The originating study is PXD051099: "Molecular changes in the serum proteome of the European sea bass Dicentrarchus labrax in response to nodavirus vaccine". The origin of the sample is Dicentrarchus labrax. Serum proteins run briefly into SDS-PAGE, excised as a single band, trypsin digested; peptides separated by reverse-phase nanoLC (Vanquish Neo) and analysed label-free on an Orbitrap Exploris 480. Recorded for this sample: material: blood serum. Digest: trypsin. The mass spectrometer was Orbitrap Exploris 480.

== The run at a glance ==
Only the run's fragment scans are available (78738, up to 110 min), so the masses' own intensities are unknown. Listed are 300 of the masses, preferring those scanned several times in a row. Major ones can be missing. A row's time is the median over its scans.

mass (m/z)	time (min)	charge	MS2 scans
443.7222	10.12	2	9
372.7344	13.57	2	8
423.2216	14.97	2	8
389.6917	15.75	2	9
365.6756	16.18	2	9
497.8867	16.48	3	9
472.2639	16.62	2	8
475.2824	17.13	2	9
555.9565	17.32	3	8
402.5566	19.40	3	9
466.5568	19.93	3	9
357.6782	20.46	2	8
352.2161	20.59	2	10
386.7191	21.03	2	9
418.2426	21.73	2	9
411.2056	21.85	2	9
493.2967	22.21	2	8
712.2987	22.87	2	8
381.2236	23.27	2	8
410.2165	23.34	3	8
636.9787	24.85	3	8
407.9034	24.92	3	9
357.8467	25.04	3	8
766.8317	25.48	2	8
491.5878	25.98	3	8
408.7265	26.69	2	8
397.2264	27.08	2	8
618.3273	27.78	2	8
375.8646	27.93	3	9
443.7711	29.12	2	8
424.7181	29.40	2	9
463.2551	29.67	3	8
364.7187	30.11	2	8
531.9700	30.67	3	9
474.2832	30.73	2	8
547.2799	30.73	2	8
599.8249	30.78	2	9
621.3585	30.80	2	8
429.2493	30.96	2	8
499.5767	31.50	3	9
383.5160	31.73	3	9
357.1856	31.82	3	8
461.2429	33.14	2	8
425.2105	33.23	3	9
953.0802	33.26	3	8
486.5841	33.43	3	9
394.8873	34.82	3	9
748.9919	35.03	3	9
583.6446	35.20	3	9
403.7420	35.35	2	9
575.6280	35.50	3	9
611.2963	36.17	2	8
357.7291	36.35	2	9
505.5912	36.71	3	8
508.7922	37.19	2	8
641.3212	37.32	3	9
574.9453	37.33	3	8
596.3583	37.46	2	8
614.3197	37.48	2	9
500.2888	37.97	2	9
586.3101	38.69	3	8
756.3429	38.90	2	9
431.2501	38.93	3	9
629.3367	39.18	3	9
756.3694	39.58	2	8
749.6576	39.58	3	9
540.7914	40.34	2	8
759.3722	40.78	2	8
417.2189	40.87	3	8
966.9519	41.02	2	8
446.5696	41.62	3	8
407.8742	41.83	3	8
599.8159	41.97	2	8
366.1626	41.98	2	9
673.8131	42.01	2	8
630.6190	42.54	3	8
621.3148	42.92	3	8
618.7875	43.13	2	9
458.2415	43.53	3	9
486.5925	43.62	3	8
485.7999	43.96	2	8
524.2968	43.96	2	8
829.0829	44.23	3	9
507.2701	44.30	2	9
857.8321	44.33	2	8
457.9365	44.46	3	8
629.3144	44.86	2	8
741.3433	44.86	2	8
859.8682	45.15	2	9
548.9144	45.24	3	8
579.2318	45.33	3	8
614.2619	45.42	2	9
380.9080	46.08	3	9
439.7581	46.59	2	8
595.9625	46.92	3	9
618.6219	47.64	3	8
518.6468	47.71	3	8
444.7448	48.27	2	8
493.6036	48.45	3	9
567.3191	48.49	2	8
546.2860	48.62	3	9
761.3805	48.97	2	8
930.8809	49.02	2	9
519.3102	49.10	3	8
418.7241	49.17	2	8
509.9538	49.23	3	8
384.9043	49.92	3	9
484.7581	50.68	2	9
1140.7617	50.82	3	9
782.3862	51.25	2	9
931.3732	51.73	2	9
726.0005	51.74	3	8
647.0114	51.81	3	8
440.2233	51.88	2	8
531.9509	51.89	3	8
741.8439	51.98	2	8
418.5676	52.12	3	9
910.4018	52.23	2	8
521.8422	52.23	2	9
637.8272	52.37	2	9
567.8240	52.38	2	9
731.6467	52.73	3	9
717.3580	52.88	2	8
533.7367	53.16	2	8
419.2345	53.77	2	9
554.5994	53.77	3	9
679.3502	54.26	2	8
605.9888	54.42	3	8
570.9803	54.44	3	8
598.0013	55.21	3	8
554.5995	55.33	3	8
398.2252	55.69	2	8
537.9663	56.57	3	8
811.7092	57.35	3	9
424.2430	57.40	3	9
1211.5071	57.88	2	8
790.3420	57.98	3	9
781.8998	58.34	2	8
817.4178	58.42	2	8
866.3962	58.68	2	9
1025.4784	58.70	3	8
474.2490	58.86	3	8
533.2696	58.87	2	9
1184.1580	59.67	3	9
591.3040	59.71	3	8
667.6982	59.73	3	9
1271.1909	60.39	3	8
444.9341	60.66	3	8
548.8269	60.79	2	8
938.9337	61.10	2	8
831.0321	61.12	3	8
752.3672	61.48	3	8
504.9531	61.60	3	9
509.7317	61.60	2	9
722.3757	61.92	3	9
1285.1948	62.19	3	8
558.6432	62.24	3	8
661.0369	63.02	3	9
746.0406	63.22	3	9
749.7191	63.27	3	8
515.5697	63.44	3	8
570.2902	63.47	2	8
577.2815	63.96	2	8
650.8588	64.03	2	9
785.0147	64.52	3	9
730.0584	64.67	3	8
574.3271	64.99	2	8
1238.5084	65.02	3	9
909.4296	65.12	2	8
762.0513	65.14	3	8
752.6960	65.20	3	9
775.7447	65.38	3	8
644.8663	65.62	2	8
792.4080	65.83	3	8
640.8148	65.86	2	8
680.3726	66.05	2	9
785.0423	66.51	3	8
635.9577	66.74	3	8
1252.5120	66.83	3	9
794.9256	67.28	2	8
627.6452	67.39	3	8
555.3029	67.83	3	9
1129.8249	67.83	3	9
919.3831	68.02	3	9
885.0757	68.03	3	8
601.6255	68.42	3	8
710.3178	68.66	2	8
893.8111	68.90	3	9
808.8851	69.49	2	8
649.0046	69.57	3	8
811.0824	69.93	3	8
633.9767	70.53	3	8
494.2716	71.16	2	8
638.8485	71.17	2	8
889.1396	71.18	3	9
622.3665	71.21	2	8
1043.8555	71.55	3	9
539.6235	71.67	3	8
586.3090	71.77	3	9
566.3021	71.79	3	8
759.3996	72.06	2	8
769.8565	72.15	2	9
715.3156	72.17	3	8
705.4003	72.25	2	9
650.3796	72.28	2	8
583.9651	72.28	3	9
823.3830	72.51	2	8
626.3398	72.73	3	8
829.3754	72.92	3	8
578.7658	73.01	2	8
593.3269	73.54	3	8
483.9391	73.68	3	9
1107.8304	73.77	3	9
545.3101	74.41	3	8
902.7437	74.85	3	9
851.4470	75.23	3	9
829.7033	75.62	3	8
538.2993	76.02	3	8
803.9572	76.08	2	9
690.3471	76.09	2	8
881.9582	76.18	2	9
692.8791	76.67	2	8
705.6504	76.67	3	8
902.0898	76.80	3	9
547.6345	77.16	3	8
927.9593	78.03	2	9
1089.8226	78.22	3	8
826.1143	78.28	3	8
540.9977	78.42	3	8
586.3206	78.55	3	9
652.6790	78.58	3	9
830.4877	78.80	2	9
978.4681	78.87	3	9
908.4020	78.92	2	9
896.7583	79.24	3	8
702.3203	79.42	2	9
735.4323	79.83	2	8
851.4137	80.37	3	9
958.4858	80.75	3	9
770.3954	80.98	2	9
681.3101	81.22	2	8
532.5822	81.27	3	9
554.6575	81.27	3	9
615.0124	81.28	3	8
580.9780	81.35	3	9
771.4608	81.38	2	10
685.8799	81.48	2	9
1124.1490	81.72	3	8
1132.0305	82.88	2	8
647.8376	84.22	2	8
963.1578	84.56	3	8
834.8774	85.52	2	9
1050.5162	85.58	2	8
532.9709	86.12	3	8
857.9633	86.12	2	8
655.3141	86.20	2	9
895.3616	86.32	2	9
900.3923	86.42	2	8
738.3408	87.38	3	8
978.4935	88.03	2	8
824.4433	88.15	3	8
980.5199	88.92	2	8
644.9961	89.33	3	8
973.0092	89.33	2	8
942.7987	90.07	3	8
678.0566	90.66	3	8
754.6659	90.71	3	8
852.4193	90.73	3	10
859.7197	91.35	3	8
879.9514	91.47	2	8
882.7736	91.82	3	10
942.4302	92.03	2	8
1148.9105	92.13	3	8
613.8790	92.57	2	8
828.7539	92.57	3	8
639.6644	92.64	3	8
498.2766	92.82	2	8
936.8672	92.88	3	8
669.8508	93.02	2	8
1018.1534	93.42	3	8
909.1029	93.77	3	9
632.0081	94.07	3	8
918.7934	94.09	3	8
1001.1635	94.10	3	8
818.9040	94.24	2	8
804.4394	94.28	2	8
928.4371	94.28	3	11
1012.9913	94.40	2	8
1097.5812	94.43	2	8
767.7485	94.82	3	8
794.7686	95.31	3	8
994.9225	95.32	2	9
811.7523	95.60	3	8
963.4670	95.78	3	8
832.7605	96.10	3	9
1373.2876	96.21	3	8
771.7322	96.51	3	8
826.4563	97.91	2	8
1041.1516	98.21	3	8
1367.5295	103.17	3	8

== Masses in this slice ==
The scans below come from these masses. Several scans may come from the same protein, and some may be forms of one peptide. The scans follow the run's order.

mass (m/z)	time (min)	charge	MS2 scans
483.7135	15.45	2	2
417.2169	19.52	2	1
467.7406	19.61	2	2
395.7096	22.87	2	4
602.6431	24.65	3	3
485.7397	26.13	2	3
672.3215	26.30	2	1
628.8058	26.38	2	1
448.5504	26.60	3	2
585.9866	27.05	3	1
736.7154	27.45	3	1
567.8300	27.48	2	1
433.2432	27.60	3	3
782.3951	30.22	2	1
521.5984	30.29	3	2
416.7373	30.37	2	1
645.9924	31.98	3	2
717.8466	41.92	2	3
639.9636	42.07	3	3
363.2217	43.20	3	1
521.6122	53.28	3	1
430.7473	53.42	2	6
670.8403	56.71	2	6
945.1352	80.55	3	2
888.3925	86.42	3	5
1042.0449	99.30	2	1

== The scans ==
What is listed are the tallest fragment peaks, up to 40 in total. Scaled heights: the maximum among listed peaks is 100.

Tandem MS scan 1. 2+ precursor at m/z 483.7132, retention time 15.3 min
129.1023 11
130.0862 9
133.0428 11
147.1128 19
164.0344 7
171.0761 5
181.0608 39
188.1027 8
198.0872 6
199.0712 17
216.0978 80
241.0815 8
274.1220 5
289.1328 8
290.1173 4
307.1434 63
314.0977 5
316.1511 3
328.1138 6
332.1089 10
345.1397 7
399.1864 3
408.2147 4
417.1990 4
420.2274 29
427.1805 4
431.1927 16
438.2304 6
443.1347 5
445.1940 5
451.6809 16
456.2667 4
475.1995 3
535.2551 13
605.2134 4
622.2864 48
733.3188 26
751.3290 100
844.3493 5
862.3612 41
Interpretation: SQESDLC[Carbamidomethyl]K
Estimated confidence: 0.99
Alternatives: nothing close
Protein: Alpha-2-macroglobulin (LOC127362918, A0A8P4JXG0)
Identified fragments: y1 +K (147.1128), y2 +C[Carbamidomethyl] (307.1434), y3 +L (420.2274), y4 +D (535.2551), y5 +S (622.2864), y6 +E (751.3290), b2 +SQ (216.0978), b3 +E (345.1397), y1-H2O (129.1023), y1-NH3 (130.0862), y2-H2O (289.1328), y2-NH3 (290.1173), y6-H2O (733.3188), y7-NH3 (862.3612), y7-H2O 2+ (431.1927), b2-H2O (198.0872), b2-NH3 (199.0712), b3-NH3 (328.1138), a2 (188.1027), precursor-NH3 2+ (475.1995), internal LC[Carbamidomethyl] (274.1220), internal ESD-H2O (314.0977), internal SDL (316.1511), internal ESD (332.1089), internal ESDL (445.1940), immonium C(cam) (133.0428)

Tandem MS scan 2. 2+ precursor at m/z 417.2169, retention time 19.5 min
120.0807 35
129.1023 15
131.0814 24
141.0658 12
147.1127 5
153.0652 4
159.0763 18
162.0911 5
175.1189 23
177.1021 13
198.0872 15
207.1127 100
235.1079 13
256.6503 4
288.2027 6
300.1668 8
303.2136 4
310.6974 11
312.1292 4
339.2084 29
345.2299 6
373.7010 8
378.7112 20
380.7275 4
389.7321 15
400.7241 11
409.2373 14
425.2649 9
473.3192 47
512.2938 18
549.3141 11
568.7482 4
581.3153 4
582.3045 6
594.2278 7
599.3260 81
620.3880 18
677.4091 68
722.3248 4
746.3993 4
Interpretation: SFSSHIR
Estimated confidence: 0.99
Alternatives: nothing close
Protein: Alpha-2-macroglobulin (LOC127362918, A0A8P4JXG0)
Identified fragments: y1 +R (175.1189), y2 +I (288.2027), y3 +H (425.2649), y4 +S (512.2938), y4 2+ (256.6503), y5 +S (599.3260), y5 2+ (300.1668), y6 +F (746.3993), y6 2+ (373.7010), b2 +SF (235.1079), y5-H2O (581.3153), y5-NH3 (582.3045), a2 (207.1127), internal SSH (312.1292), immonium F (120.0807)

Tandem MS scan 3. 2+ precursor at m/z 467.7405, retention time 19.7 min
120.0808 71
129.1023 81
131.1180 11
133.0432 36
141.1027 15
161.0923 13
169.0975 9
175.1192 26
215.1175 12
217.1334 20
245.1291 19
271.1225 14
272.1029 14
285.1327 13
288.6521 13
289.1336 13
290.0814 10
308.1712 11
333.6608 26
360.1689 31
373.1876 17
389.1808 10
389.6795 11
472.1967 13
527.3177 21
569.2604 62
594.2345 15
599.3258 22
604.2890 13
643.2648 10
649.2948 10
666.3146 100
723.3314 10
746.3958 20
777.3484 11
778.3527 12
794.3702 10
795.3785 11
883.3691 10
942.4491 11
Relative to scan 2, the neutral mass is about 101.05 Da heavier. The peaks in common include scan 2's y1, y5 and y6.
Interpretation: TSFSSHIR
Estimated confidence: 0.90
Alternatives: nothing close
Protein: Alpha-2-macroglobulin (LOC127362918, A0A8P4JXG0)
Identified fragments: y1 +R (175.1192), y5 (599.3258), y6 +F (746.3958), a2 (161.0923), immonium F (120.0808)
Likely interfering peptide: C[Carbamidomethyl]KAPFQPPHC[Carbamidomethyl]R, charge 3, m/z 466.56; its peaks: b2 (289.1336), b3 (360.1689), y4 (569.2604), b5 (604.2890), y5 (666.3146), y6 (794.3702)

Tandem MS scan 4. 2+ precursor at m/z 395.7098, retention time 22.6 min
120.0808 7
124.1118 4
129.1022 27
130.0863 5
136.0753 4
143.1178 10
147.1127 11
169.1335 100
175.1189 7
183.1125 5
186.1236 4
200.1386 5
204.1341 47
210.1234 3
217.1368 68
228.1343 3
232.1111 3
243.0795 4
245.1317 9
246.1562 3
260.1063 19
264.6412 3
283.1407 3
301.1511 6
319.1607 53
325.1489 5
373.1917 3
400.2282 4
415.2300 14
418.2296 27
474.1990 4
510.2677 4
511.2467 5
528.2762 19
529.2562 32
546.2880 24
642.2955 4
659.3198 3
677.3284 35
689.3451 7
Interpretation: LMQVN[Deamidated]GK
Estimated confidence: 0.99
Alternatives: nothing close
Protein: Alpha-2-macroglobulin (LOC127362918, A0A8P4JXG0)
Identified fragments: y1 +K (147.1127), y2 +G (204.1341), y3 +N[Deamidated] (319.1607), y4 +V (418.2296), y5 +Q (546.2880), y6 +M (677.3284), b2 +LM (245.1317), b3 +Q (373.1917), y1-H2O (129.1022), y1-NH3 (130.0863), y2-H2O (186.1236), y3-H2O (301.1511), y5-NH3 (529.2562), a2 (217.1368), internal QV-CO (200.1386), internal QV (228.1343), internal MQ-CO (232.1111), internal MQ (260.1063), internal MQVN[Deamidated] (474.1990)

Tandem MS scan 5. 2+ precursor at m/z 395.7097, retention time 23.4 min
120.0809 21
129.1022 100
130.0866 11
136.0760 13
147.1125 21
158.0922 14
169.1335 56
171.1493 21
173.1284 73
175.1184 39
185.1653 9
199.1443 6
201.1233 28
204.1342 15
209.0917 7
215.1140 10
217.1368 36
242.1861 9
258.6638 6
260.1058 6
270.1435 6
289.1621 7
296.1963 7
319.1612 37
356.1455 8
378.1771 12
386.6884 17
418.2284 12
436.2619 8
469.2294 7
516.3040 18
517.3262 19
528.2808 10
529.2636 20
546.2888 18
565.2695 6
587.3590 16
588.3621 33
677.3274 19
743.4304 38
Same precursor as scan 4. Recurring here: scan 4's y1, y2, y3, y4, y5 and y6.
Interpretation: LMQVN[Deamidated]GK
Estimated confidence: 0.99
Alternatives: nothing close
Protein: Alpha-2-macroglobulin (LOC127362918, A0A8P4JXG0)
Identified fragments: y1 +K (147.1125), y2 +G (204.1342), y3 +N[Deamidated] (319.1612), y4 +V (418.2284), y5 +Q (546.2888), y6 +M (677.3274), y1-H2O (129.1022), y1-NH3 (130.0866), y5-NH3 (529.2636), a2 (217.1368)

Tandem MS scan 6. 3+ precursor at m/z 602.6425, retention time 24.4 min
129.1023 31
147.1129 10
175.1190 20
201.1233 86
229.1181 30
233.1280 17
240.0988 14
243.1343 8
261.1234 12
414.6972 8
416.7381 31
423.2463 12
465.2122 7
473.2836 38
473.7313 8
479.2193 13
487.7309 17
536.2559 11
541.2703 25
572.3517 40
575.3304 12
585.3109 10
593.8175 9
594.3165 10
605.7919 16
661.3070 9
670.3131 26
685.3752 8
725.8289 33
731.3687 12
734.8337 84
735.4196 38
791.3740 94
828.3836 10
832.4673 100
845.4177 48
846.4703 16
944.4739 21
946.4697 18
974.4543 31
Interpretation: SRKTEENEPYVANLR
Estimated confidence: 0.99
Alternatives: nothing close
Protein: Alpha-2-macroglobulin (LOC127362918, A0A8P4JXG0)
Identified fragments: y1 +R (175.1190), y5 (572.3517), y6 +Y (735.4196), y7 +P (832.4673), y7 2+ (416.7381), b4 (473.2836), b6 +EE (731.3687), b7 +N (845.4177), b8 +E (974.4543), b8 2+ (487.7309), b9 2+ +P (536.2559), b7-NH3 (828.3836), b7-NH3 2+ (414.6972), b8-NH3 2+ (479.2193), internal PY-CO (233.1280), internal PY (261.1234)

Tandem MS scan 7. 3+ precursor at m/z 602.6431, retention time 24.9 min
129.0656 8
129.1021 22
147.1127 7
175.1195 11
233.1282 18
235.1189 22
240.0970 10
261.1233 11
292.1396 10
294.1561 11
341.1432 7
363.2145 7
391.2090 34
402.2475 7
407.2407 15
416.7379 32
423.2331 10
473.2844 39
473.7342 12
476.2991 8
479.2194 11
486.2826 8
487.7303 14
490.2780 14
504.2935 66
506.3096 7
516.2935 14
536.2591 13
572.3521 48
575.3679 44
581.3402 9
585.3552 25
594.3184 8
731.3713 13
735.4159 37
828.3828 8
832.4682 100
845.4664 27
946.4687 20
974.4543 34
Same precursor as scan 6 and at about the same time. Shared peaks include scan 6's b8, b8 2+, b9 2+, y1, y5, y6, y7 and y7 2+.
Interpretation: SRKTEENEPYVANLR
Estimated confidence: 0.99
Alternatives: nothing close
Protein: Alpha-2-macroglobulin (LOC127362918, A0A8P4JXG0)
Identified fragments: y1 +R (175.1195), y3 +NL (402.2475), y5 +VA (572.3521), y6 +Y (735.4159), y7 +P (832.4682), y7 2+ (416.7379), b4 (473.2844), b6 +EE (731.3713), b8 +NE (974.4543), b8 2+ (487.7303), b9 2+ +P (536.2591), b7-NH3 (828.3828), b8-NH3 2+ (479.2194), internal PY-CO (233.1282), internal PY (261.1233), internal NEP (341.1432)

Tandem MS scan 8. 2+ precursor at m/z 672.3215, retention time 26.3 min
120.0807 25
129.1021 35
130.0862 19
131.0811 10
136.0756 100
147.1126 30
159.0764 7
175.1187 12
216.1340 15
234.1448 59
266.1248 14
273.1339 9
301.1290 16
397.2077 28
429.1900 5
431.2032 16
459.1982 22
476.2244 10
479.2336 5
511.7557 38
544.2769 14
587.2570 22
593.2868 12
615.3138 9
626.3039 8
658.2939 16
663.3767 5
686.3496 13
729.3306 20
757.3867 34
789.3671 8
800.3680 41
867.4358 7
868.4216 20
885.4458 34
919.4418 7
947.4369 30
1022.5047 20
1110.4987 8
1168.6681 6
Interpretation: SAYHQAAAFYSK
Estimated confidence: 0.99
Alternatives: nothing close
Protein: Alpha-2-macroglobulin (LOC127362918, A0A8P4JXG0)
Identified fragments: y1 +K (147.1126), y2 +S (234.1448), y3 +Y (397.2077), y4 +F (544.2769), y5 +A (615.3138), y6 +A (686.3496), y7 +A (757.3867), y8 +Q (885.4458), y9 +H (1022.5047), y9 2+ (511.7557), y10 2+ +Y (593.2868), b2 +SA (159.0764), b4 +YH (459.1982), b5 +Q (587.2570), b6 +A (658.2939), b7 +A (729.3306), b8 +A (800.3680), b9 +F (947.4369), b10 +Y (1110.4987), y1-H2O (129.1021), y1-NH3 (130.0862), y2-H2O (216.1340), y8-H2O (867.4358), y8-NH3 (868.4216), a2 (131.0811), a4 (431.2032), a9 (919.4418), internal HQ (266.1248), internal YH-CO (273.1339), internal YH (301.1290), internal YHQ (429.1900), immonium F (120.0807), immonium Y (136.0756)

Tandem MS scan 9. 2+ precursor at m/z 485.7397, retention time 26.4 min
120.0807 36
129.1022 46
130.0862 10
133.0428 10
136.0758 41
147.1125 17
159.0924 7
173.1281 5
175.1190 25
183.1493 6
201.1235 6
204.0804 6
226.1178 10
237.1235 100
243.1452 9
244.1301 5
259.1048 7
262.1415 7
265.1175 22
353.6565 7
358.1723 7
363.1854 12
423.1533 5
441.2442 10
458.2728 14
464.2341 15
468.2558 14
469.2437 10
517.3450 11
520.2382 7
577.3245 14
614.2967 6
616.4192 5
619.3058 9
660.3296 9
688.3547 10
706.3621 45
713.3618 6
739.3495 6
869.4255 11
Interpretation: TYELTTDK
Estimated confidence: 0.99
Alternatives: nothing close
Protein: Alpha-2-macroglobulin (LOC127362918, A0A8P4JXG0)
Identified fragments: y1 +K (147.1125), y2 +D (262.1415), y3 +T (363.1854), y4 +T (464.2341), y5 +L (577.3245), y6 +E (706.3621), y7 +Y (869.4255), b2 +TY (265.1175), y1-H2O (129.1022), y1-NH3 (130.0862), y2-H2O (244.1301), y6-H2O (688.3547), a2 (237.1235), immonium Y (136.0758)

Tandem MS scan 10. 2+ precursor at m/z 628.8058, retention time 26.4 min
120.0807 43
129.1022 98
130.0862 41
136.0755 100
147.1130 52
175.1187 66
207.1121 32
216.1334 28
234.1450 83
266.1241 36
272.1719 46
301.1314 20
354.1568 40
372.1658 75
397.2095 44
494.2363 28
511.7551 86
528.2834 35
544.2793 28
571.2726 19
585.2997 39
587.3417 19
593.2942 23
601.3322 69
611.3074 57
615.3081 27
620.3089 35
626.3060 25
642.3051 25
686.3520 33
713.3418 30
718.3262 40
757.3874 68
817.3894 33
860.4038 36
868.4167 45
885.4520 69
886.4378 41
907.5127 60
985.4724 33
Against scan 8, this peptide measures about 87.03 Da lighter. Shared peaks include scan 8's y3, y4, y5, y6, y7, y8, y9 2+ and y10 2+. Shifted by that mass: scan 8's b4 to 372.1658 (b3 here), b6 to 571.2726 (b5 here), b7 to 642.3051 (b6 here), b8 to 713.3418 (b7 here), b9 to 860.4038 (b8 here).
Interpretation: AYHQAAAFYSK
Estimated confidence: 0.99
Alternatives: nothing close
Protein: Alpha-2-macroglobulin (LOC127362918, A0A8P4JXG0)
Identified fragments: y1 +K (147.1130), y2 +S (234.1450), y3 +Y (397.2095), y4 +F (544.2793), y5 +A (615.3081), y6 +A (686.3520), y7 +A (757.3874), y8 +Q (885.4520), y9 2+ +H (511.7551), y10 2+ +Y (593.2942), b3 +AYH (372.1658), b5 +QA (571.2726), b6 +A (642.3051), b7 +A (713.3418), b8 +F (860.4038), y1-H2O (129.1022), y1-NH3 (130.0862), y2-H2O (216.1334), y8-NH3 (868.4167), b3-H2O (354.1568), a2 (207.1121), internal HQ (266.1241), internal YH (301.1314), immonium F (120.0807), immonium Y (136.0755)

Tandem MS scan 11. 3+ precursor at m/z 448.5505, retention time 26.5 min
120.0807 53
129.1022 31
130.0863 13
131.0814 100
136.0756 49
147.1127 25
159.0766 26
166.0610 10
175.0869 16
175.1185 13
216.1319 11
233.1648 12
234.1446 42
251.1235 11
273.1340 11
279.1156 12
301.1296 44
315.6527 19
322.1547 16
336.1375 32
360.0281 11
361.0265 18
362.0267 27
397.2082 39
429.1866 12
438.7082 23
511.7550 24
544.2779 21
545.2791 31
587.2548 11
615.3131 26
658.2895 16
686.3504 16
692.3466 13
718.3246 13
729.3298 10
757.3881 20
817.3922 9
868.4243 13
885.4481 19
Same neutral mass as scan 8, in a different charge state and at about the same time. Recurring here: scan 8's y2, y3, y4, y5, y6, y7, y8 and y9 2+.
Interpretation: SAYHQAAAFYSK
Estimated confidence: 0.99
Alternatives: nothing close
Protein: Alpha-2-macroglobulin (LOC127362918, A0A8P4JXG0)
Identified fragments: y1 +K (147.1127), y2 +S (234.1446), y3 +Y (397.2082), y4 +F (544.2779), y5 +A (615.3131), y6 +A (686.3504), y7 +A (757.3881), y8 +Q (885.4481), y9 2+ +H (511.7550), b2 +SA (159.0766), b5 +YHQ (587.2548), b6 +A (658.2895), b7 +A (729.3298), y1-H2O (129.1022), y1-NH3 (130.0863), y2-H2O (216.1319), y8-NH3 (868.4243), a2 (131.0814), internal YH-CO (273.1340), internal YH (301.1296), internal YHQ (429.1866), immonium F (120.0807), immonium Y (136.0756)

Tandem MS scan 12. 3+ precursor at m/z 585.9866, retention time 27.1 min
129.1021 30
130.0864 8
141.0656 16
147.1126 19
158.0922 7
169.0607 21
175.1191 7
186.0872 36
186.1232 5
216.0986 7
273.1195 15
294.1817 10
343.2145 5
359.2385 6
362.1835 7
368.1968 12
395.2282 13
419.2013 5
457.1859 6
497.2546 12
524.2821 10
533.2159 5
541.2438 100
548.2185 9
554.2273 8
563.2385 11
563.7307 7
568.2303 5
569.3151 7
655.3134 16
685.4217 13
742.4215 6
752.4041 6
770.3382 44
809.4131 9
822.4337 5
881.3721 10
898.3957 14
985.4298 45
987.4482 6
Interpretation: IC[Carbamidomethyl]GKYTYGKPVVGSVK
Estimated confidence: 0.60
Alternatives: nothing close
Protein: Alpha-2-macroglobulin (LOC127362918, A0A8P4JXG0), if the peptide is right
Identified fragments: y1 +K (147.1126), y7 (685.4217), y7 2+ (343.2145), b6 2+ (362.1835), y1-H2O (129.1021), y1-NH3 (130.0864)
Likely interfering peptide: ANSQDMETFK, charge 2, m/z 585.76; its peaks: b2 (186.0872), b3 (273.1195), y2 (294.1817), y3 (395.2282), y5 (655.3134), y6 (770.3382), y7 (898.3957), y8 (985.4298)

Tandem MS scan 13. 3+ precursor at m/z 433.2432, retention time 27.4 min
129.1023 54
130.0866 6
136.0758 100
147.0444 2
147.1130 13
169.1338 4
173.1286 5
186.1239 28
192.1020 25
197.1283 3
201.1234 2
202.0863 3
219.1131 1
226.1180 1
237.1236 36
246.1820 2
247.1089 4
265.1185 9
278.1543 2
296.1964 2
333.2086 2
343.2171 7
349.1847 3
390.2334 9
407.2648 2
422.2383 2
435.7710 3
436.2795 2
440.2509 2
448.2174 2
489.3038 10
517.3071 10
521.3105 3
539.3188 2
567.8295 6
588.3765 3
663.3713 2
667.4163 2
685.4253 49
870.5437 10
Interpretation: YTYGKPVVGSVK
Estimated confidence: 0.99
Alternatives: nothing close
Protein: Alpha-2-macroglobulin (LOC127362918, A0A8P4JXG0)
Identified fragments: y1 +K (147.1130), y2 +V (246.1820), y3 +S (333.2086), y4 +G (390.2334), y5 +V (489.3038), y6 +V (588.3765), y7 +P (685.4253), y7 2+ (343.2171), y8 2+ +K (407.2648), y9 +G (870.5437), y9 2+ (435.7710), y10 2+ +Y (517.3071), y11 2+ +T (567.8295), b2 +YT (265.1185), y1-H2O (129.1023), y1-NH3 (130.0866), y7-H2O (667.4163), b2-H2O (247.1089), a2 (237.1236), internal PV-CO (169.1338), internal GK (186.1239), internal PV (197.1283), internal PVV (296.1964), internal YGK (349.1847), internal PVVGS (440.2509), internal PVVGSV (539.3188), immonium Y (136.0758)

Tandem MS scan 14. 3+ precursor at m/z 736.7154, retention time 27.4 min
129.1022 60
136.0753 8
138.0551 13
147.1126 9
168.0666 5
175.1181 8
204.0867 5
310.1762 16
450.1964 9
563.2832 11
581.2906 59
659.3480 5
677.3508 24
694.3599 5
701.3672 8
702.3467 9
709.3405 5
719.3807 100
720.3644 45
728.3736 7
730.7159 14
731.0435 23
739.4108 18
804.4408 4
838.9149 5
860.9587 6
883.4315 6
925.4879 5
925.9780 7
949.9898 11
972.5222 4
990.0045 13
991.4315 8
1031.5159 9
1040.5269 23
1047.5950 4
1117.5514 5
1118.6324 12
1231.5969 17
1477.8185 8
Interpretation: KTEENEPYVANLRKPEYK
Estimated confidence: 0.99
Alternatives: nothing close
Protein: Alpha-2-macroglobulin (LOC127362918, A0A8P4JXG0)
Identified fragments: y1 +K (147.1126), y2 +Y (310.1762), y8 (1047.5950), y9 +A (1118.6324), y12 +PYV (1477.8185), y12 2+ (739.4108), y14 2+ +NE (860.9587), y15 2+ +E (925.4879), y16 2+ +E (990.0045), y17 2+ +T (1040.5269), b8 (991.4315), b16 2+ (949.9898), b17 2+ +Y (1031.5159), y1-H2O (129.1022), precursor-H2O 3+ (730.7159), precursor-NH3 3+ (731.0435), immonium Y (136.0753)

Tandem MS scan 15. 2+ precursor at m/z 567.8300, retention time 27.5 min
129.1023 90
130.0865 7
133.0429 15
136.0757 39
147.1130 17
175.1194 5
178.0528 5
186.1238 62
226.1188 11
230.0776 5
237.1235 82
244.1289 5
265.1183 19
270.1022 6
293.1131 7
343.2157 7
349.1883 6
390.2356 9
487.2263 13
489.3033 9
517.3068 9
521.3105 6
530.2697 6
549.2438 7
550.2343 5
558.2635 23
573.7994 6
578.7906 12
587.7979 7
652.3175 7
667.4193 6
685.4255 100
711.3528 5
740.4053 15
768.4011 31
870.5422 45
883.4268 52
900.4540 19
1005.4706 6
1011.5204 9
Compared with scan 13, the neutral mass is about 163.06 Da lighter. Shared peaks include that scan's y1, y4, y5, y7, y7 2+, y9 and y10 2+.
Interpretation: TYGKPVVGSVK
Estimated confidence: 0.99
Alternatives: nothing close
Protein: Alpha-2-macroglobulin (LOC127362918, A0A8P4JXG0)
Identified fragments: y1 +K (147.1130), y4 +GSV (390.2356), y5 +V (489.3033), y7 +PV (685.4255), y7 2+ (343.2157), y9 +GK (870.5422), y10 2+ +Y (517.3068), b2 +TY (265.1183), y1-H2O (129.1023), y1-NH3 (130.0865), y7-H2O (667.4193), a2 (237.1235), internal GK (186.1238), internal VGS-H2O (226.1188), internal VGS (244.1289), internal YGK (349.1883), immonium Y (136.0757)

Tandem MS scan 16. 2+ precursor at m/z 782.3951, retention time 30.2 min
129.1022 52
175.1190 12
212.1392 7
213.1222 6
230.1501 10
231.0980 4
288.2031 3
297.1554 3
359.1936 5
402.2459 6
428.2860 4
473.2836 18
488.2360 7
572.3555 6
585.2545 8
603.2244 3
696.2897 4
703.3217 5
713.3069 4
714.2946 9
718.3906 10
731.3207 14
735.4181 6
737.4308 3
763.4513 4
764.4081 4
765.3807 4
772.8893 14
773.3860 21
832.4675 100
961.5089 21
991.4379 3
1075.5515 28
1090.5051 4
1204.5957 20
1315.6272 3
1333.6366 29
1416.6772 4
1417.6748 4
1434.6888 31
Interpretation: KTEENEPYVANLR at M+1
Estimated confidence: 0.99
Alternatives: nothing close
Protein: Alpha-2-macroglobulin (LOC127362918, A0A8P4JXG0)
Identified fragments: y1 +R (175.1190), y2 +L (288.2031), y3 +N (402.2459), y4 +A (473.2836), y5 +V (572.3555), y6 +Y (735.4181), y7 +P (832.4675), y8 +E (961.5089), y9 +N (1075.5515), y10 +E (1204.5957), y11 +E (1333.6366), y12 +T (1434.6888), b2 +KT (230.1501), b3 +E (359.1936), b4 +E (488.2360), b6 +NE (731.3207), b8 +PY (991.4379), b9 +V (1090.5051), y6-NH3 (718.3906), y11-H2O (1315.6272), y12-H2O (1416.6772), b2-H2O (212.1392), b2-NH3 (213.1222), b5-NH3 (585.2545), b6-H2O (713.3069), b6-NH3 (714.2946), a6 (703.3217), precursor-H2O 2+ (772.8893), precursor-NH3 2+ (773.3860), internal TE (231.0980), y12-H2O isotope (1417.6748)

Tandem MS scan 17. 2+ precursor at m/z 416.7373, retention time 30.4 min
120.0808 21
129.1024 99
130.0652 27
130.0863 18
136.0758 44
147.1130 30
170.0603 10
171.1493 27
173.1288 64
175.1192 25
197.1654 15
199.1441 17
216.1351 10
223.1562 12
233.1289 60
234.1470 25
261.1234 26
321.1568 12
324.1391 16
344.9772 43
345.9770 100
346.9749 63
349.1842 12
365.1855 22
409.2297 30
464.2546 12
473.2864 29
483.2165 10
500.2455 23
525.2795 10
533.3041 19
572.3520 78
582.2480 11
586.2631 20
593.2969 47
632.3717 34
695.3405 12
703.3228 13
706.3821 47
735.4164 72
Relative to scan 6, this peptide measures about 973.45 Da lighter. Recurring here: that scan's y1, y5 and y6.
Interpretation: PYVANLR
Estimated confidence: 0.95
Alternatives: nothing close
Protein: Alpha-2-macroglobulin (LOC127362918, A0A8P4JXG0)
Identified fragments: y1 +R (175.1192), y4 +ANL (473.2864), y5 +V (572.3520), y6 +Y (735.4164), b2 +PY (261.1234), a2 (233.1289), immonium Y (136.0758)

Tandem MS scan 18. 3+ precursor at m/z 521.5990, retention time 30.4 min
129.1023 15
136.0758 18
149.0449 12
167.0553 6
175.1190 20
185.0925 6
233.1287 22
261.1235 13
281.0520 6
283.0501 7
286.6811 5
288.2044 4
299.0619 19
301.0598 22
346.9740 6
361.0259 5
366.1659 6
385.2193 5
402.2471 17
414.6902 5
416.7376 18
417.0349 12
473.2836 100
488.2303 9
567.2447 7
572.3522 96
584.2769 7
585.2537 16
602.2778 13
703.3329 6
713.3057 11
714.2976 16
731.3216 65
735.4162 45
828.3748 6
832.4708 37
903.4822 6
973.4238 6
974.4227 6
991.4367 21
Against scan 6, this peptide measures about 243.13 Da lighter. The peaks in common include that scan's y1, y5, y6, y7 and y7 2+. Moved by the same mass, divided by the ion's charge: scan 6's b6 to 488.2303 (b4 here), b7 to 602.2778 (b5 here), b8 to 731.3216 (b6 here), b8 2+ to 366.1659 (b6 2+ here), b9 2+ to 414.6902 (b7 2+ here).
Interpretation: KTEENEPYVANLR
Estimated confidence: 0.99
Alternatives: nothing close
Protein: Alpha-2-macroglobulin (LOC127362918, A0A8P4JXG0)
Identified fragments: y1 +R (175.1190), y2 +L (288.2044), y3 +N (402.2471), y4 +A (473.2836), y5 +V (572.3522), y5 2+ (286.6811), y6 +Y (735.4162), y7 +P (832.4708), y7 2+ (416.7376), b4 (488.2303), b5 +N (602.2778), b6 +E (731.3216), b6 2+ (366.1659), b7 +P (828.3748), b7 2+ (414.6902), b8 +Y (991.4367), y3-NH3 (385.2193), b5-NH3 (585.2537), b6-H2O (713.3057), b6-NH3 (714.2976), b8-H2O (973.4238), internal PY-CO (233.1287), internal PY (261.1235), immonium Y (136.0758), b8-H2O isotope (974.4227)

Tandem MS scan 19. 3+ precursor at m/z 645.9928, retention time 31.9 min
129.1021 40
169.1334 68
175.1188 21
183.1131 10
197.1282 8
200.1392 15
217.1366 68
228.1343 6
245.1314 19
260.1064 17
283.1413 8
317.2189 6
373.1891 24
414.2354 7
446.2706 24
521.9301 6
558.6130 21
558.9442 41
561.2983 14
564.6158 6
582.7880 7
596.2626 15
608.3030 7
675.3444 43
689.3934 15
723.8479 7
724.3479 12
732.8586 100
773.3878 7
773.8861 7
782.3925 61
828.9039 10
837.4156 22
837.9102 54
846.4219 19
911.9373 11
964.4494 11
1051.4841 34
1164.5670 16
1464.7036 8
Relative to scan 4, this peptide measures about 1145.55 Da heavier. Shared peaks include scan 4's b2 and b3. Moved by the same mass: scan 4's y3 to 1464.7036 (y13 here).
Interpretation: LMQVN[Deamidated]GKLSC[Carbamidomethyl]DKDATVR
Estimated confidence: 0.99
Alternatives: nothing close
Protein: Alpha-2-macroglobulin (LOC127362918, A0A8P4JXG0)
Identified fragments: y1 +R (175.1188), y4 +ATV (446.2706), y5 +D (561.2983), y6 +K (689.3934), y8 +C[Carbamidomethyl]D (964.4494), y9 +S (1051.4841), y10 +L (1164.5670), y10 2+ (582.7880), y12 2+ +GK (675.3444), y13 +N[Deamidated] (1464.7036), y13 2+ (732.8586), y14 2+ +V (782.3925), y14 3+ (521.9301), y15 2+ +Q (846.4219), y15 3+ (564.6158), y16 2+ +M (911.9373), b2 +LM (245.1314), b3 +Q (373.1891), y13-H2O 2+ (723.8479), y13-NH3 2+ (724.3479), y14-H2O 2+ (773.3878), y14-NH3 2+ (773.8861), y15-H2O 2+ (837.4156), y15-NH3 2+ (837.9102), a2 (217.1366), internal QV-CO (200.1392), internal QV (228.1343), internal MQ (260.1064), internal N[Deamidated]GKL (414.2354)

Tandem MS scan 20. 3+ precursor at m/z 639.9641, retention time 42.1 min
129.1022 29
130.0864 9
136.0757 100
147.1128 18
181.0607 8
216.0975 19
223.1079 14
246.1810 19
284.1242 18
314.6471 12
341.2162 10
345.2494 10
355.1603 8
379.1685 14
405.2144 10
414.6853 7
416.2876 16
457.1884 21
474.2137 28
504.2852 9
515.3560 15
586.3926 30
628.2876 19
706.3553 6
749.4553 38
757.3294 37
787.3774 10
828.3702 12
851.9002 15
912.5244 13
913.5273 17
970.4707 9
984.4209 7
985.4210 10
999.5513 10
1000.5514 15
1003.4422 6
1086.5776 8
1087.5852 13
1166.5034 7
Interpretation: SQESDLC[Carbamidomethyl]KTYELTTDK
Estimated confidence: 0.90
Alternatives: nothing close
Protein: Alpha-2-macroglobulin (LOC127362918, A0A8P4JXG0)
Identified fragments: y1 +K (147.1128), y6 (706.3553), y8 +TY (970.4707), y13 2+ (787.3774), y14 2+ +E (851.9002), b2 +SQ (216.0975), y1-H2O (129.1022), y1-NH3 (130.0864), immonium Y (136.0757)

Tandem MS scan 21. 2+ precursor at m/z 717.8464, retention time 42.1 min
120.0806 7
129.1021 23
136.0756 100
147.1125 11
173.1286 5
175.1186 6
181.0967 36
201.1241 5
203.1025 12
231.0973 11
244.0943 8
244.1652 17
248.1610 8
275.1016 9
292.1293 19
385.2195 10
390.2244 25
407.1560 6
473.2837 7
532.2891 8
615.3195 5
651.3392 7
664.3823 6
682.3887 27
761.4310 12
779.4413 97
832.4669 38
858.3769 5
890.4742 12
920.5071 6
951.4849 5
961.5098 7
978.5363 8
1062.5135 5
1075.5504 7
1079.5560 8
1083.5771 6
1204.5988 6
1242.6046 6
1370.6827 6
Against scan 18, this peptide measures about 128.10 Da lighter. The peaks in common include that scan's y1, y4 and y7.
Interpretation: TEENEPYVANLR
Estimated confidence: 0.99
Alternatives: nothing close
Protein: Alpha-2-macroglobulin (LOC127362918, A0A8P4JXG0)
Identified fragments: y1 +R (175.1186), y4 +ANL (473.2837), y7 +PYV (832.4669), y8 +E (961.5098), y9 +N (1075.5504), y10 +E (1204.5988), b2 +TE (231.0973), y3-NH3 (385.2195), a2 (203.1025), immonium Y (136.0756)

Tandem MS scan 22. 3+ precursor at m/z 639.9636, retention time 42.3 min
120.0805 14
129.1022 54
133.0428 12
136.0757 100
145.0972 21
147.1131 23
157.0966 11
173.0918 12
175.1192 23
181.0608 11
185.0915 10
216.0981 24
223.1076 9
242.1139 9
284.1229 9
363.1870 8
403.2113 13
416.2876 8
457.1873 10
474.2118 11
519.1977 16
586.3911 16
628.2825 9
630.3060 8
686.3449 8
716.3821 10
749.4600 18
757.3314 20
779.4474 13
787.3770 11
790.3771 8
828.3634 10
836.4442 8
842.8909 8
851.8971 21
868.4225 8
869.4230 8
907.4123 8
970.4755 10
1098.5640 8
The same precursor as scan 20 and at about the same time. Shared peaks include scan 20's b2, y1, y8, y13 2+ and y14 2+.
Interpretation: SQESDLC[Carbamidomethyl]KTYELTTDK
Estimated confidence: 0.99
Alternatives: nothing close
Protein: Alpha-2-macroglobulin (LOC127362918, A0A8P4JXG0)
Identified fragments: y1 +K (147.1131), y3 +TD (363.1870), y7 (869.4230), y8 +T (970.4755), y9 +K (1098.5640), y11 2+ +LC[Carbamidomethyl] (686.3449), y13 2+ +SD (787.3770), y14 2+ +E (851.8971), b2 +SQ (216.0981), y1-H2O (129.1022), y3-H2O 2+ (173.0918), y14-H2O 2+ (842.8909), y15-NH3 2+ (907.4123), immonium C(cam) (133.0428), immonium Y (136.0757)

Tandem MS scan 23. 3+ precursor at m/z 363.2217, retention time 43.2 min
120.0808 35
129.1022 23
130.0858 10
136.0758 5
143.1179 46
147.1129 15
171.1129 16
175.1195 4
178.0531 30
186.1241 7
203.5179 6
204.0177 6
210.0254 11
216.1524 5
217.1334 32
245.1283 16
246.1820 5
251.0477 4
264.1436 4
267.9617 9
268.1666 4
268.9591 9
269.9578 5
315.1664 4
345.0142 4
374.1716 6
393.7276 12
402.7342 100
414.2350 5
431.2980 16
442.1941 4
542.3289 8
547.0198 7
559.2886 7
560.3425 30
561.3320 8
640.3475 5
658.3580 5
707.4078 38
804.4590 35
Interpretation: LGIPFEGKVK
Estimated confidence: 0.99
Alternatives: nothing close
Protein: Alpha-2-macroglobulin (LOC127362918, A0A8P4JXG0)
Identified fragments: y1 +K (147.1129), y2 +V (246.1820), y4 +GK (431.2980), y4 2+ (216.1524), y5 +E (560.3425), y6 +F (707.4078), y7 +P (804.4590), y7 2+ (402.7342), b2 +LG (171.1129), y1-H2O (129.1022), y1-NH3 (130.0858), y5-H2O (542.3289), y7-H2O 2+ (393.7276), a2 (143.1179), internal GK (186.1241), internal PF-CO (217.1334), internal PF (245.1283), internal GIP (268.1666), internal EGK (315.1664), internal PFE (374.1716), internal EGKV (414.2350), internal PFEGK (559.2886), internal PFEGKV (658.3580), immonium F (120.0808)

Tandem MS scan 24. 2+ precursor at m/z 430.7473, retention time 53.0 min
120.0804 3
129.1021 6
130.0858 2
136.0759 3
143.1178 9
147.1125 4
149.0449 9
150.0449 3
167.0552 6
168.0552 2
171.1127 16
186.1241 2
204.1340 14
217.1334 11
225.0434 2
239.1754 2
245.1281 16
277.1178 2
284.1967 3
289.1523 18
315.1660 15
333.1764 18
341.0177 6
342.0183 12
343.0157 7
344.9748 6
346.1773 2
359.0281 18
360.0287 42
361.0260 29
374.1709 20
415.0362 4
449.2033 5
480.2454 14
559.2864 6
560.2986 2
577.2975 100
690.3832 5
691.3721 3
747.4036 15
Compared with scan 23, the neutral mass is about 227.16 Da lighter. The peaks in common include scan 23's b2 and y1. Moved by the same mass, divided by the ion's charge: scan 23's y4 to 204.1340 (y2 here), y5 to 333.1764 (y3 here), y6 to 480.2454 (y4 here), y7 to 577.2975 (y5 here), y7 2+ to 289.1523 (y5 2+ here).
Interpretation: LGIPFEGK
Estimated confidence: 0.99
Alternatives: nothing close
Protein: Alpha-2-macroglobulin (LOC127362918, A0A8P4JXG0)
Identified fragments: y1 +K (147.1125), y2 +G (204.1340), y3 +E (333.1764), y4 +F (480.2454), y5 +P (577.2975), y5 2+ (289.1523), y6 +I (690.3832), y7 +G (747.4036), b2 +LG (171.1127), b3 +I (284.1967), y1-H2O (129.1021), y1-NH3 (130.0858), y2-H2O (186.1241), y3-H2O (315.1660), y5-H2O (559.2864), a2 (143.1178), internal PF-CO (217.1334), internal PF (245.1281), internal FE (277.1178), internal PFE (374.1709), immonium F (120.0804)

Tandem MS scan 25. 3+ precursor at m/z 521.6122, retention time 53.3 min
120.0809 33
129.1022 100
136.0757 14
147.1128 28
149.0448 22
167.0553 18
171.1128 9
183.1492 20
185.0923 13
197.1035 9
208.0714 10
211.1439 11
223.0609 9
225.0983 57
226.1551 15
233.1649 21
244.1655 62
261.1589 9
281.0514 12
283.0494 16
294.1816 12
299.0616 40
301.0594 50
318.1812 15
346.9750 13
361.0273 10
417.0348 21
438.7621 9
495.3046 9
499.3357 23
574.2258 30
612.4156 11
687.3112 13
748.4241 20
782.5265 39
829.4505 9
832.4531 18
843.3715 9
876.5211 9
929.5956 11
Interpretation: SHSFDIKEYVLPK
Estimated confidence: 0.99
Alternatives: nothing close
Protein: Alpha-2-macroglobulin (LOC127362918, A0A8P4JXG0)
Identified fragments: y1 +K (147.1128), y2 +P (244.1655), y6 (748.4241), y7 +K (876.5211), y7 2+ (438.7621), y8 2+ +I (495.3046), b2 +SH (225.0983), b5 +SFD (574.2258), b6 +I (687.3112), y1-H2O (129.1022), y2-H2O (226.1551), a2 (197.1035), immonium F (120.0809), immonium Y (136.0757)

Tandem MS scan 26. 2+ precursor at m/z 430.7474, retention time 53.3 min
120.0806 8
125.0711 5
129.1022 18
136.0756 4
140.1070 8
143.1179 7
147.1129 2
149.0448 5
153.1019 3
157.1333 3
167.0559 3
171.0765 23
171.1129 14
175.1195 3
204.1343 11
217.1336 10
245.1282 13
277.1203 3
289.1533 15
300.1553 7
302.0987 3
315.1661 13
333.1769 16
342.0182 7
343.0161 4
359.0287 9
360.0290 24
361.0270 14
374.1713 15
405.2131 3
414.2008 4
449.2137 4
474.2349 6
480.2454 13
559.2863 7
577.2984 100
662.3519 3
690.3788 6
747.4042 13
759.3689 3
The same precursor as scan 24 and at about the same time. Recurring here: that scan's y1, y2, y3, y4, y5, y5 2+, y6 and y7.
Interpretation: LGIPFEGK
Estimated confidence: 0.99
Alternatives: nothing close
Protein: Alpha-2-macroglobulin (LOC127362918, A0A8P4JXG0)
Identified fragments: y1 +K (147.1129), y2 +G (204.1343), y3 +E (333.1769), y4 +F (480.2454), y5 +P (577.2984), y5 2+ (289.1533), y6 +I (690.3788), y7 +G (747.4042), b2 +LG (171.1129), y1-H2O (129.1022), y3-H2O (315.1661), y5-H2O (559.2863), b2-H2O (153.1019), a2 (143.1179), internal PF-CO (217.1336), internal PF (245.1282), internal FE (277.1203), internal PFE (374.1713), immonium F (120.0806)

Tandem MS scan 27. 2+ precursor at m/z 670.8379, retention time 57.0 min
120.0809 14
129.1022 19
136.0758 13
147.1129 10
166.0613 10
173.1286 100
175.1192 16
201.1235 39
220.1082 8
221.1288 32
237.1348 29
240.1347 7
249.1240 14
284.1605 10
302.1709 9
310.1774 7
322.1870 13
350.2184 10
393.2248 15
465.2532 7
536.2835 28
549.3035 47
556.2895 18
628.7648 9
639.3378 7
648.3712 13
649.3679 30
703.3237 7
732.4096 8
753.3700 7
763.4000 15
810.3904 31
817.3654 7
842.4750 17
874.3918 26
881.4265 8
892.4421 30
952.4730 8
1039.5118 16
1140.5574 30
Interpretation: TVTFEDVPAAYK
Estimated confidence: 0.99
Alternatives: nothing close
Protein: Alpha-2-macroglobulin (LOC127362918, A0A8P4JXG0)
Identified fragments: y1 +K (147.1129), y2 +Y (310.1774), y5 +PAA (549.3035), y6 +V (648.3712), y7 +D (763.4000), y8 +E (892.4421), y9 +F (1039.5118), y10 +T (1140.5574), b2 +TV (201.1235), b3 +T (302.1709), y1-H2O (129.1022), b3-H2O (284.1605), a2 (173.1286), internal TF-CO (221.1288), internal PAA (240.1347), internal TF (249.1240), immonium F (120.0809), immonium Y (136.0758)
Likely interfering peptide: VHLDAITSDNAGNM[Oxidation]YAFR, charge 3, m/z 670.98; its peaks: y1 (175.1192), b2 (237.1348), y2 (322.1870), b3 (350.2184), y3 (393.2248), b5 (536.2835), y4 (556.2895), b6 (649.3679), y5 (703.3237), y6 (817.3654), y7 (874.3918), b9 (952.4730)

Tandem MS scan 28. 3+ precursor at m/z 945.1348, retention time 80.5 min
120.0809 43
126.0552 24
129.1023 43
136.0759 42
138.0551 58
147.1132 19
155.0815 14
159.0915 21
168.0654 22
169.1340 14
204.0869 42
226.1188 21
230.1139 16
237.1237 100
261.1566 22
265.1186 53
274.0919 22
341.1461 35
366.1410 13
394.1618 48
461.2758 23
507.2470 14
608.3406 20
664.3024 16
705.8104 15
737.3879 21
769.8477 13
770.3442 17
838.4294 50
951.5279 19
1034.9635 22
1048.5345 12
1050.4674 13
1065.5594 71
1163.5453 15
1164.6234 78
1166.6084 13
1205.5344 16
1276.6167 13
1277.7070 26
Interpretation: TYELTTDKSGC[Carbamidomethyl]ATQIVNLTEFSLNK
Estimated confidence: 0.99
Alternatives: nothing close
Protein: Alpha-2-macroglobulin (LOC127362918, A0A8P4JXG0)
Identified fragments: y1 +K (147.1132), y2 +N (261.1566), y4 +SL (461.2758), y5 +F (608.3406), y6 +E (737.3879), y7 +T (838.4294), y8 +L (951.5279), y9 +N (1065.5594), y10 +V (1164.6234), y11 +I (1277.7070), b2 +TY (265.1186), b3 +E (394.1618), b4 +L (507.2470), b12 2+ (664.3024), y1-H2O (129.1023), y9-NH3 (1048.5345), y23-NH3 2+ (1276.6167), b13-H2O 2+ (705.8104), b14-H2O 2+ (769.8477), b14-NH3 2+ (770.3442), a2 (237.1237), internal TQ (230.1139), immonium F (120.0809), immonium Y (136.0759)

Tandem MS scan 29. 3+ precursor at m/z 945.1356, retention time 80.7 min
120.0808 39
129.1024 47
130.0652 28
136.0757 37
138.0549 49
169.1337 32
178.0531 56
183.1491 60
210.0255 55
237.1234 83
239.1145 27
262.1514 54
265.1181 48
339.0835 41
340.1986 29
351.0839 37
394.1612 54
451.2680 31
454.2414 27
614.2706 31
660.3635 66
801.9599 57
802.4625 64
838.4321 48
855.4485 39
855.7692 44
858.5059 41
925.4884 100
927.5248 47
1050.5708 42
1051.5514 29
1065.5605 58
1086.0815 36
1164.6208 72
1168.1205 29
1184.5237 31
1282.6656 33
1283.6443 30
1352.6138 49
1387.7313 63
Same precursor as scan 28 and at about the same time. Recurring here: scan 28's b2, b3, y7, y9 and y10.
Interpretation: TYELTTDKSGC[Carbamidomethyl]ATQIVNLTEFSLNK
Estimated confidence: 0.60
Alternatives: nothing close
Protein: Alpha-2-macroglobulin (LOC127362918, A0A8P4JXG0), if the peptide is right
Identified fragments: y7 (838.4321), y9 +NL (1065.5605), y10 +V (1164.6208), b2 +TY (265.1181), b3 +E (394.1612), y1-H2O (129.1024), a2 (237.1234), immonium F (120.0808), immonium Y (136.0757)

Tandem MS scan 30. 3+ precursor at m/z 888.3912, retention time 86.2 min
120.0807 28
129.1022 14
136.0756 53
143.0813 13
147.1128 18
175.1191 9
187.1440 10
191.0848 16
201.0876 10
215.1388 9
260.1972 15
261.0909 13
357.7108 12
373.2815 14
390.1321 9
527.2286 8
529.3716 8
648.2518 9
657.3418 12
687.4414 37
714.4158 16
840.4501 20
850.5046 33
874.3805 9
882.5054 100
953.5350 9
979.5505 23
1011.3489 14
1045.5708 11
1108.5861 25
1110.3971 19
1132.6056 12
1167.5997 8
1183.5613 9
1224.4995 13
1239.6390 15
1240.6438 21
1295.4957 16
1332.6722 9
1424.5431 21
Interpretation: SMYDDHFDVNAEMEEYGTGVILK
Estimated confidence: 0.99
Alternatives: nothing close
Protein: Alpha-2-macroglobulin (LOC127362918, A0A8P4JXG0)
Identified fragments: y1 +K (147.1128), y2 +L (260.1972), y3 +I (373.2815), y3 2+ (187.1440), y5 +GV (529.3716), y7 +GT (687.4414), y8 +Y (850.5046), y9 +E (979.5505), y10 +E (1108.5861), y11 +M (1239.6390), b8 (1011.3489), b11 +VNA (1295.4957), b11 2+ (648.2518), b12 +E (1424.5431), y1-H2O (129.1022), a2 (191.0848), internal AE (201.0876), internal EM (261.0909), internal EME (390.1321), immonium F (120.0807), immonium Y (136.0756), y11 isotope (1240.6438)
Likely interfering peptide: MGVGLGAAPGPGM[Oxidation]AFAESYPAPIETVR, charge 3, m/z 888.10; its peaks: y1 (175.1191), b8 (657.3418), y6 (714.4158), y8 (882.5054), y9 (1045.5708), y10 (1132.6056), b14 (1183.5613), y12 (1332.6722)

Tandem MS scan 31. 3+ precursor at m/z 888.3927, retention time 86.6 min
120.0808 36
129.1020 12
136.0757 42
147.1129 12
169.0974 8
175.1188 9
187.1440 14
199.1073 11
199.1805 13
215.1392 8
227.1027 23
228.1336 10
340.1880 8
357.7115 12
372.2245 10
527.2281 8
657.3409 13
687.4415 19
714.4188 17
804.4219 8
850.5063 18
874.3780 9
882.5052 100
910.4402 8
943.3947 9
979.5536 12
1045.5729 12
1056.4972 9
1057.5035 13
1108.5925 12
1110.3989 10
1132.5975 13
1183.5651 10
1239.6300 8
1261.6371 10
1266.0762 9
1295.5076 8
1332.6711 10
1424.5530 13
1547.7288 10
Same precursor as scan 30 and at about the same time. Recurring here: that scan's b12, y1, y3 2+, y7, y8, y9, y10 and y11.
Interpretation: SMYDDHFDVNAEMEEYGTGVILK
Estimated confidence: 0.90
Alternatives: nothing close
Protein: Alpha-2-macroglobulin (LOC127362918, A0A8P4JXG0)
Identified fragments: y1 +K (147.1129), y3 2+ +IL (187.1440), y7 (687.4415), y8 +Y (850.5063), y9 +E (979.5536), y10 +E (1108.5925), y11 +M (1239.6300), b11 (1295.5076), b12 +E (1424.5530), y1-H2O (129.1020), immonium F (120.0808), immonium Y (136.0757)
Likely interfering peptide: MGVGLGAAPGPGM[Oxidation]AFAESYPAPIETVR, charge 3, m/z 888.10; its peaks: y1 (175.1188), b8 (657.3409), y6 (714.4188), y8 (882.5052), y9 (1045.5729), y10 (1132.5975), b14 (1183.5651)

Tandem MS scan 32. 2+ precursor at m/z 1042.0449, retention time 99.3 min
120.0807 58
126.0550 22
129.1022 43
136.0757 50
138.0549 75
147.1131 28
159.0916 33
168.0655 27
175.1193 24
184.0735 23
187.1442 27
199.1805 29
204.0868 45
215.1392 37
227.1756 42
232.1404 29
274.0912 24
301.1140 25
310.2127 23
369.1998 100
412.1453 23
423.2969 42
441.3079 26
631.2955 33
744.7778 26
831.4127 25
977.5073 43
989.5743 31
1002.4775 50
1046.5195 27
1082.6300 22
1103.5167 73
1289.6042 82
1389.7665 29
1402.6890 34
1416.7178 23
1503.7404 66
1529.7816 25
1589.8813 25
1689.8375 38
Interpretation: GMASFSLDTALWTETVILK
Estimated confidence: 0.60
Alternatives: nothing close
Protein: Alpha-2-macroglobulin (LOC127362918, A0A8P4JXG0), if the peptide is right
Identified fragments: y1 +K (147.1131), y8 (989.5743), y12 (1389.7665), y14 +SL (1589.8813), y1-H2O (129.1022), immonium F (120.0807), immonium W (159.0916)

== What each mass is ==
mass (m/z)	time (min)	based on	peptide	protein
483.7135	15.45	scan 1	SQESDLC[Carbamidomethyl]K	Alpha-2-macroglobulin (A0A8P4JXG0)
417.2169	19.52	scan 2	SFSSHIR	Alpha-2-macroglobulin (A0A8P4JXG0)
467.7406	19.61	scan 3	TSFSSHIR	Alpha-2-macroglobulin (A0A8P4JXG0)
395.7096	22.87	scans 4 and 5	LMQVN[Deamidated]GK	Alpha-2-macroglobulin (A0A8P4JXG0)
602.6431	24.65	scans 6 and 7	SRKTEENEPYVANLR	Alpha-2-macroglobulin (A0A8P4JXG0)
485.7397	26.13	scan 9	TYELTTDK	Alpha-2-macroglobulin (A0A8P4JXG0)
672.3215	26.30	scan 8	SAYHQAAAFYSK	Alpha-2-macroglobulin (A0A8P4JXG0)
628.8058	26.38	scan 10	AYHQAAAFYSK	Alpha-2-macroglobulin (A0A8P4JXG0)
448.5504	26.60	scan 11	SAYHQAAAFYSK	Alpha-2-macroglobulin (A0A8P4JXG0)
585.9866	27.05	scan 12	IC[Carbamidomethyl]GKYTYGKPVVGSVK (uncertain)	Alpha-2-macroglobulin (A0A8P4JXG0), if the peptide is right
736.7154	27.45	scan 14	KTEENEPYVANLRKPEYK	Alpha-2-macroglobulin (A0A8P4JXG0)
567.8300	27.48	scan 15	TYGKPVVGSVK	Alpha-2-macroglobulin (A0A8P4JXG0)
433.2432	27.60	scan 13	YTYGKPVVGSVK	Alpha-2-macroglobulin (A0A8P4JXG0)
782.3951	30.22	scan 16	KTEENEPYVANLR at M+1	Alpha-2-macroglobulin (A0A8P4JXG0)
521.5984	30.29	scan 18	KTEENEPYVANLR	Alpha-2-macroglobulin (A0A8P4JXG0)
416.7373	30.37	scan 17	PYVANLR	Alpha-2-macroglobulin (A0A8P4JXG0)
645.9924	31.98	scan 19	LMQVN[Deamidated]GKLSC[Carbamidomethyl]DKDATVR	Alpha-2-macroglobulin (A0A8P4JXG0)
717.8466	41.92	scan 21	TEENEPYVANLR	Alpha-2-macroglobulin (A0A8P4JXG0)
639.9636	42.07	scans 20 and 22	SQESDLC[Carbamidomethyl]KTYELTTDK	Alpha-2-macroglobulin (A0A8P4JXG0)
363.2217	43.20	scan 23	LGIPFEGKVK	Alpha-2-macroglobulin (A0A8P4JXG0)
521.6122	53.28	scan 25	SHSFDIKEYVLPK	Alpha-2-macroglobulin (A0A8P4JXG0)
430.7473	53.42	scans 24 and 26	LGIPFEGK	Alpha-2-macroglobulin (A0A8P4JXG0)
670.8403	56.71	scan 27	TVTFEDVPAAYK	Alpha-2-macroglobulin (A0A8P4JXG0)
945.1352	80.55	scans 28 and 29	TYELTTDKSGC[Carbamidomethyl]ATQIVNLTEFSLNK	Alpha-2-macroglobulin (A0A8P4JXG0)
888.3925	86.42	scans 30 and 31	SMYDDHFDVNAEMEEYGTGVILK	Alpha-2-macroglobulin (A0A8P4JXG0)
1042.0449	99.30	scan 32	GMASFSLDTALWTETVILK (uncertain)	Alpha-2-macroglobulin (A0A8P4JXG0), if the peptide is right

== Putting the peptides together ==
- Scans 1, 2, 3, 4, 5, 6, 7, 8, 9, 10, 11, 13, 14, 15, 16, 17, 18, 19, 20, 21, 22, 23, 24, 25, 26, 27, 28, 30 and 31: 22 peptides of Alpha-2-macroglobulin (LOC127362918, A0A8P4JXG0). These scans cover residues 213-225, 251-262, 278-333, 338-367, 420-451 and 458-474 of its 1496 residues. Scans 12, 29 and 32 may belong here too.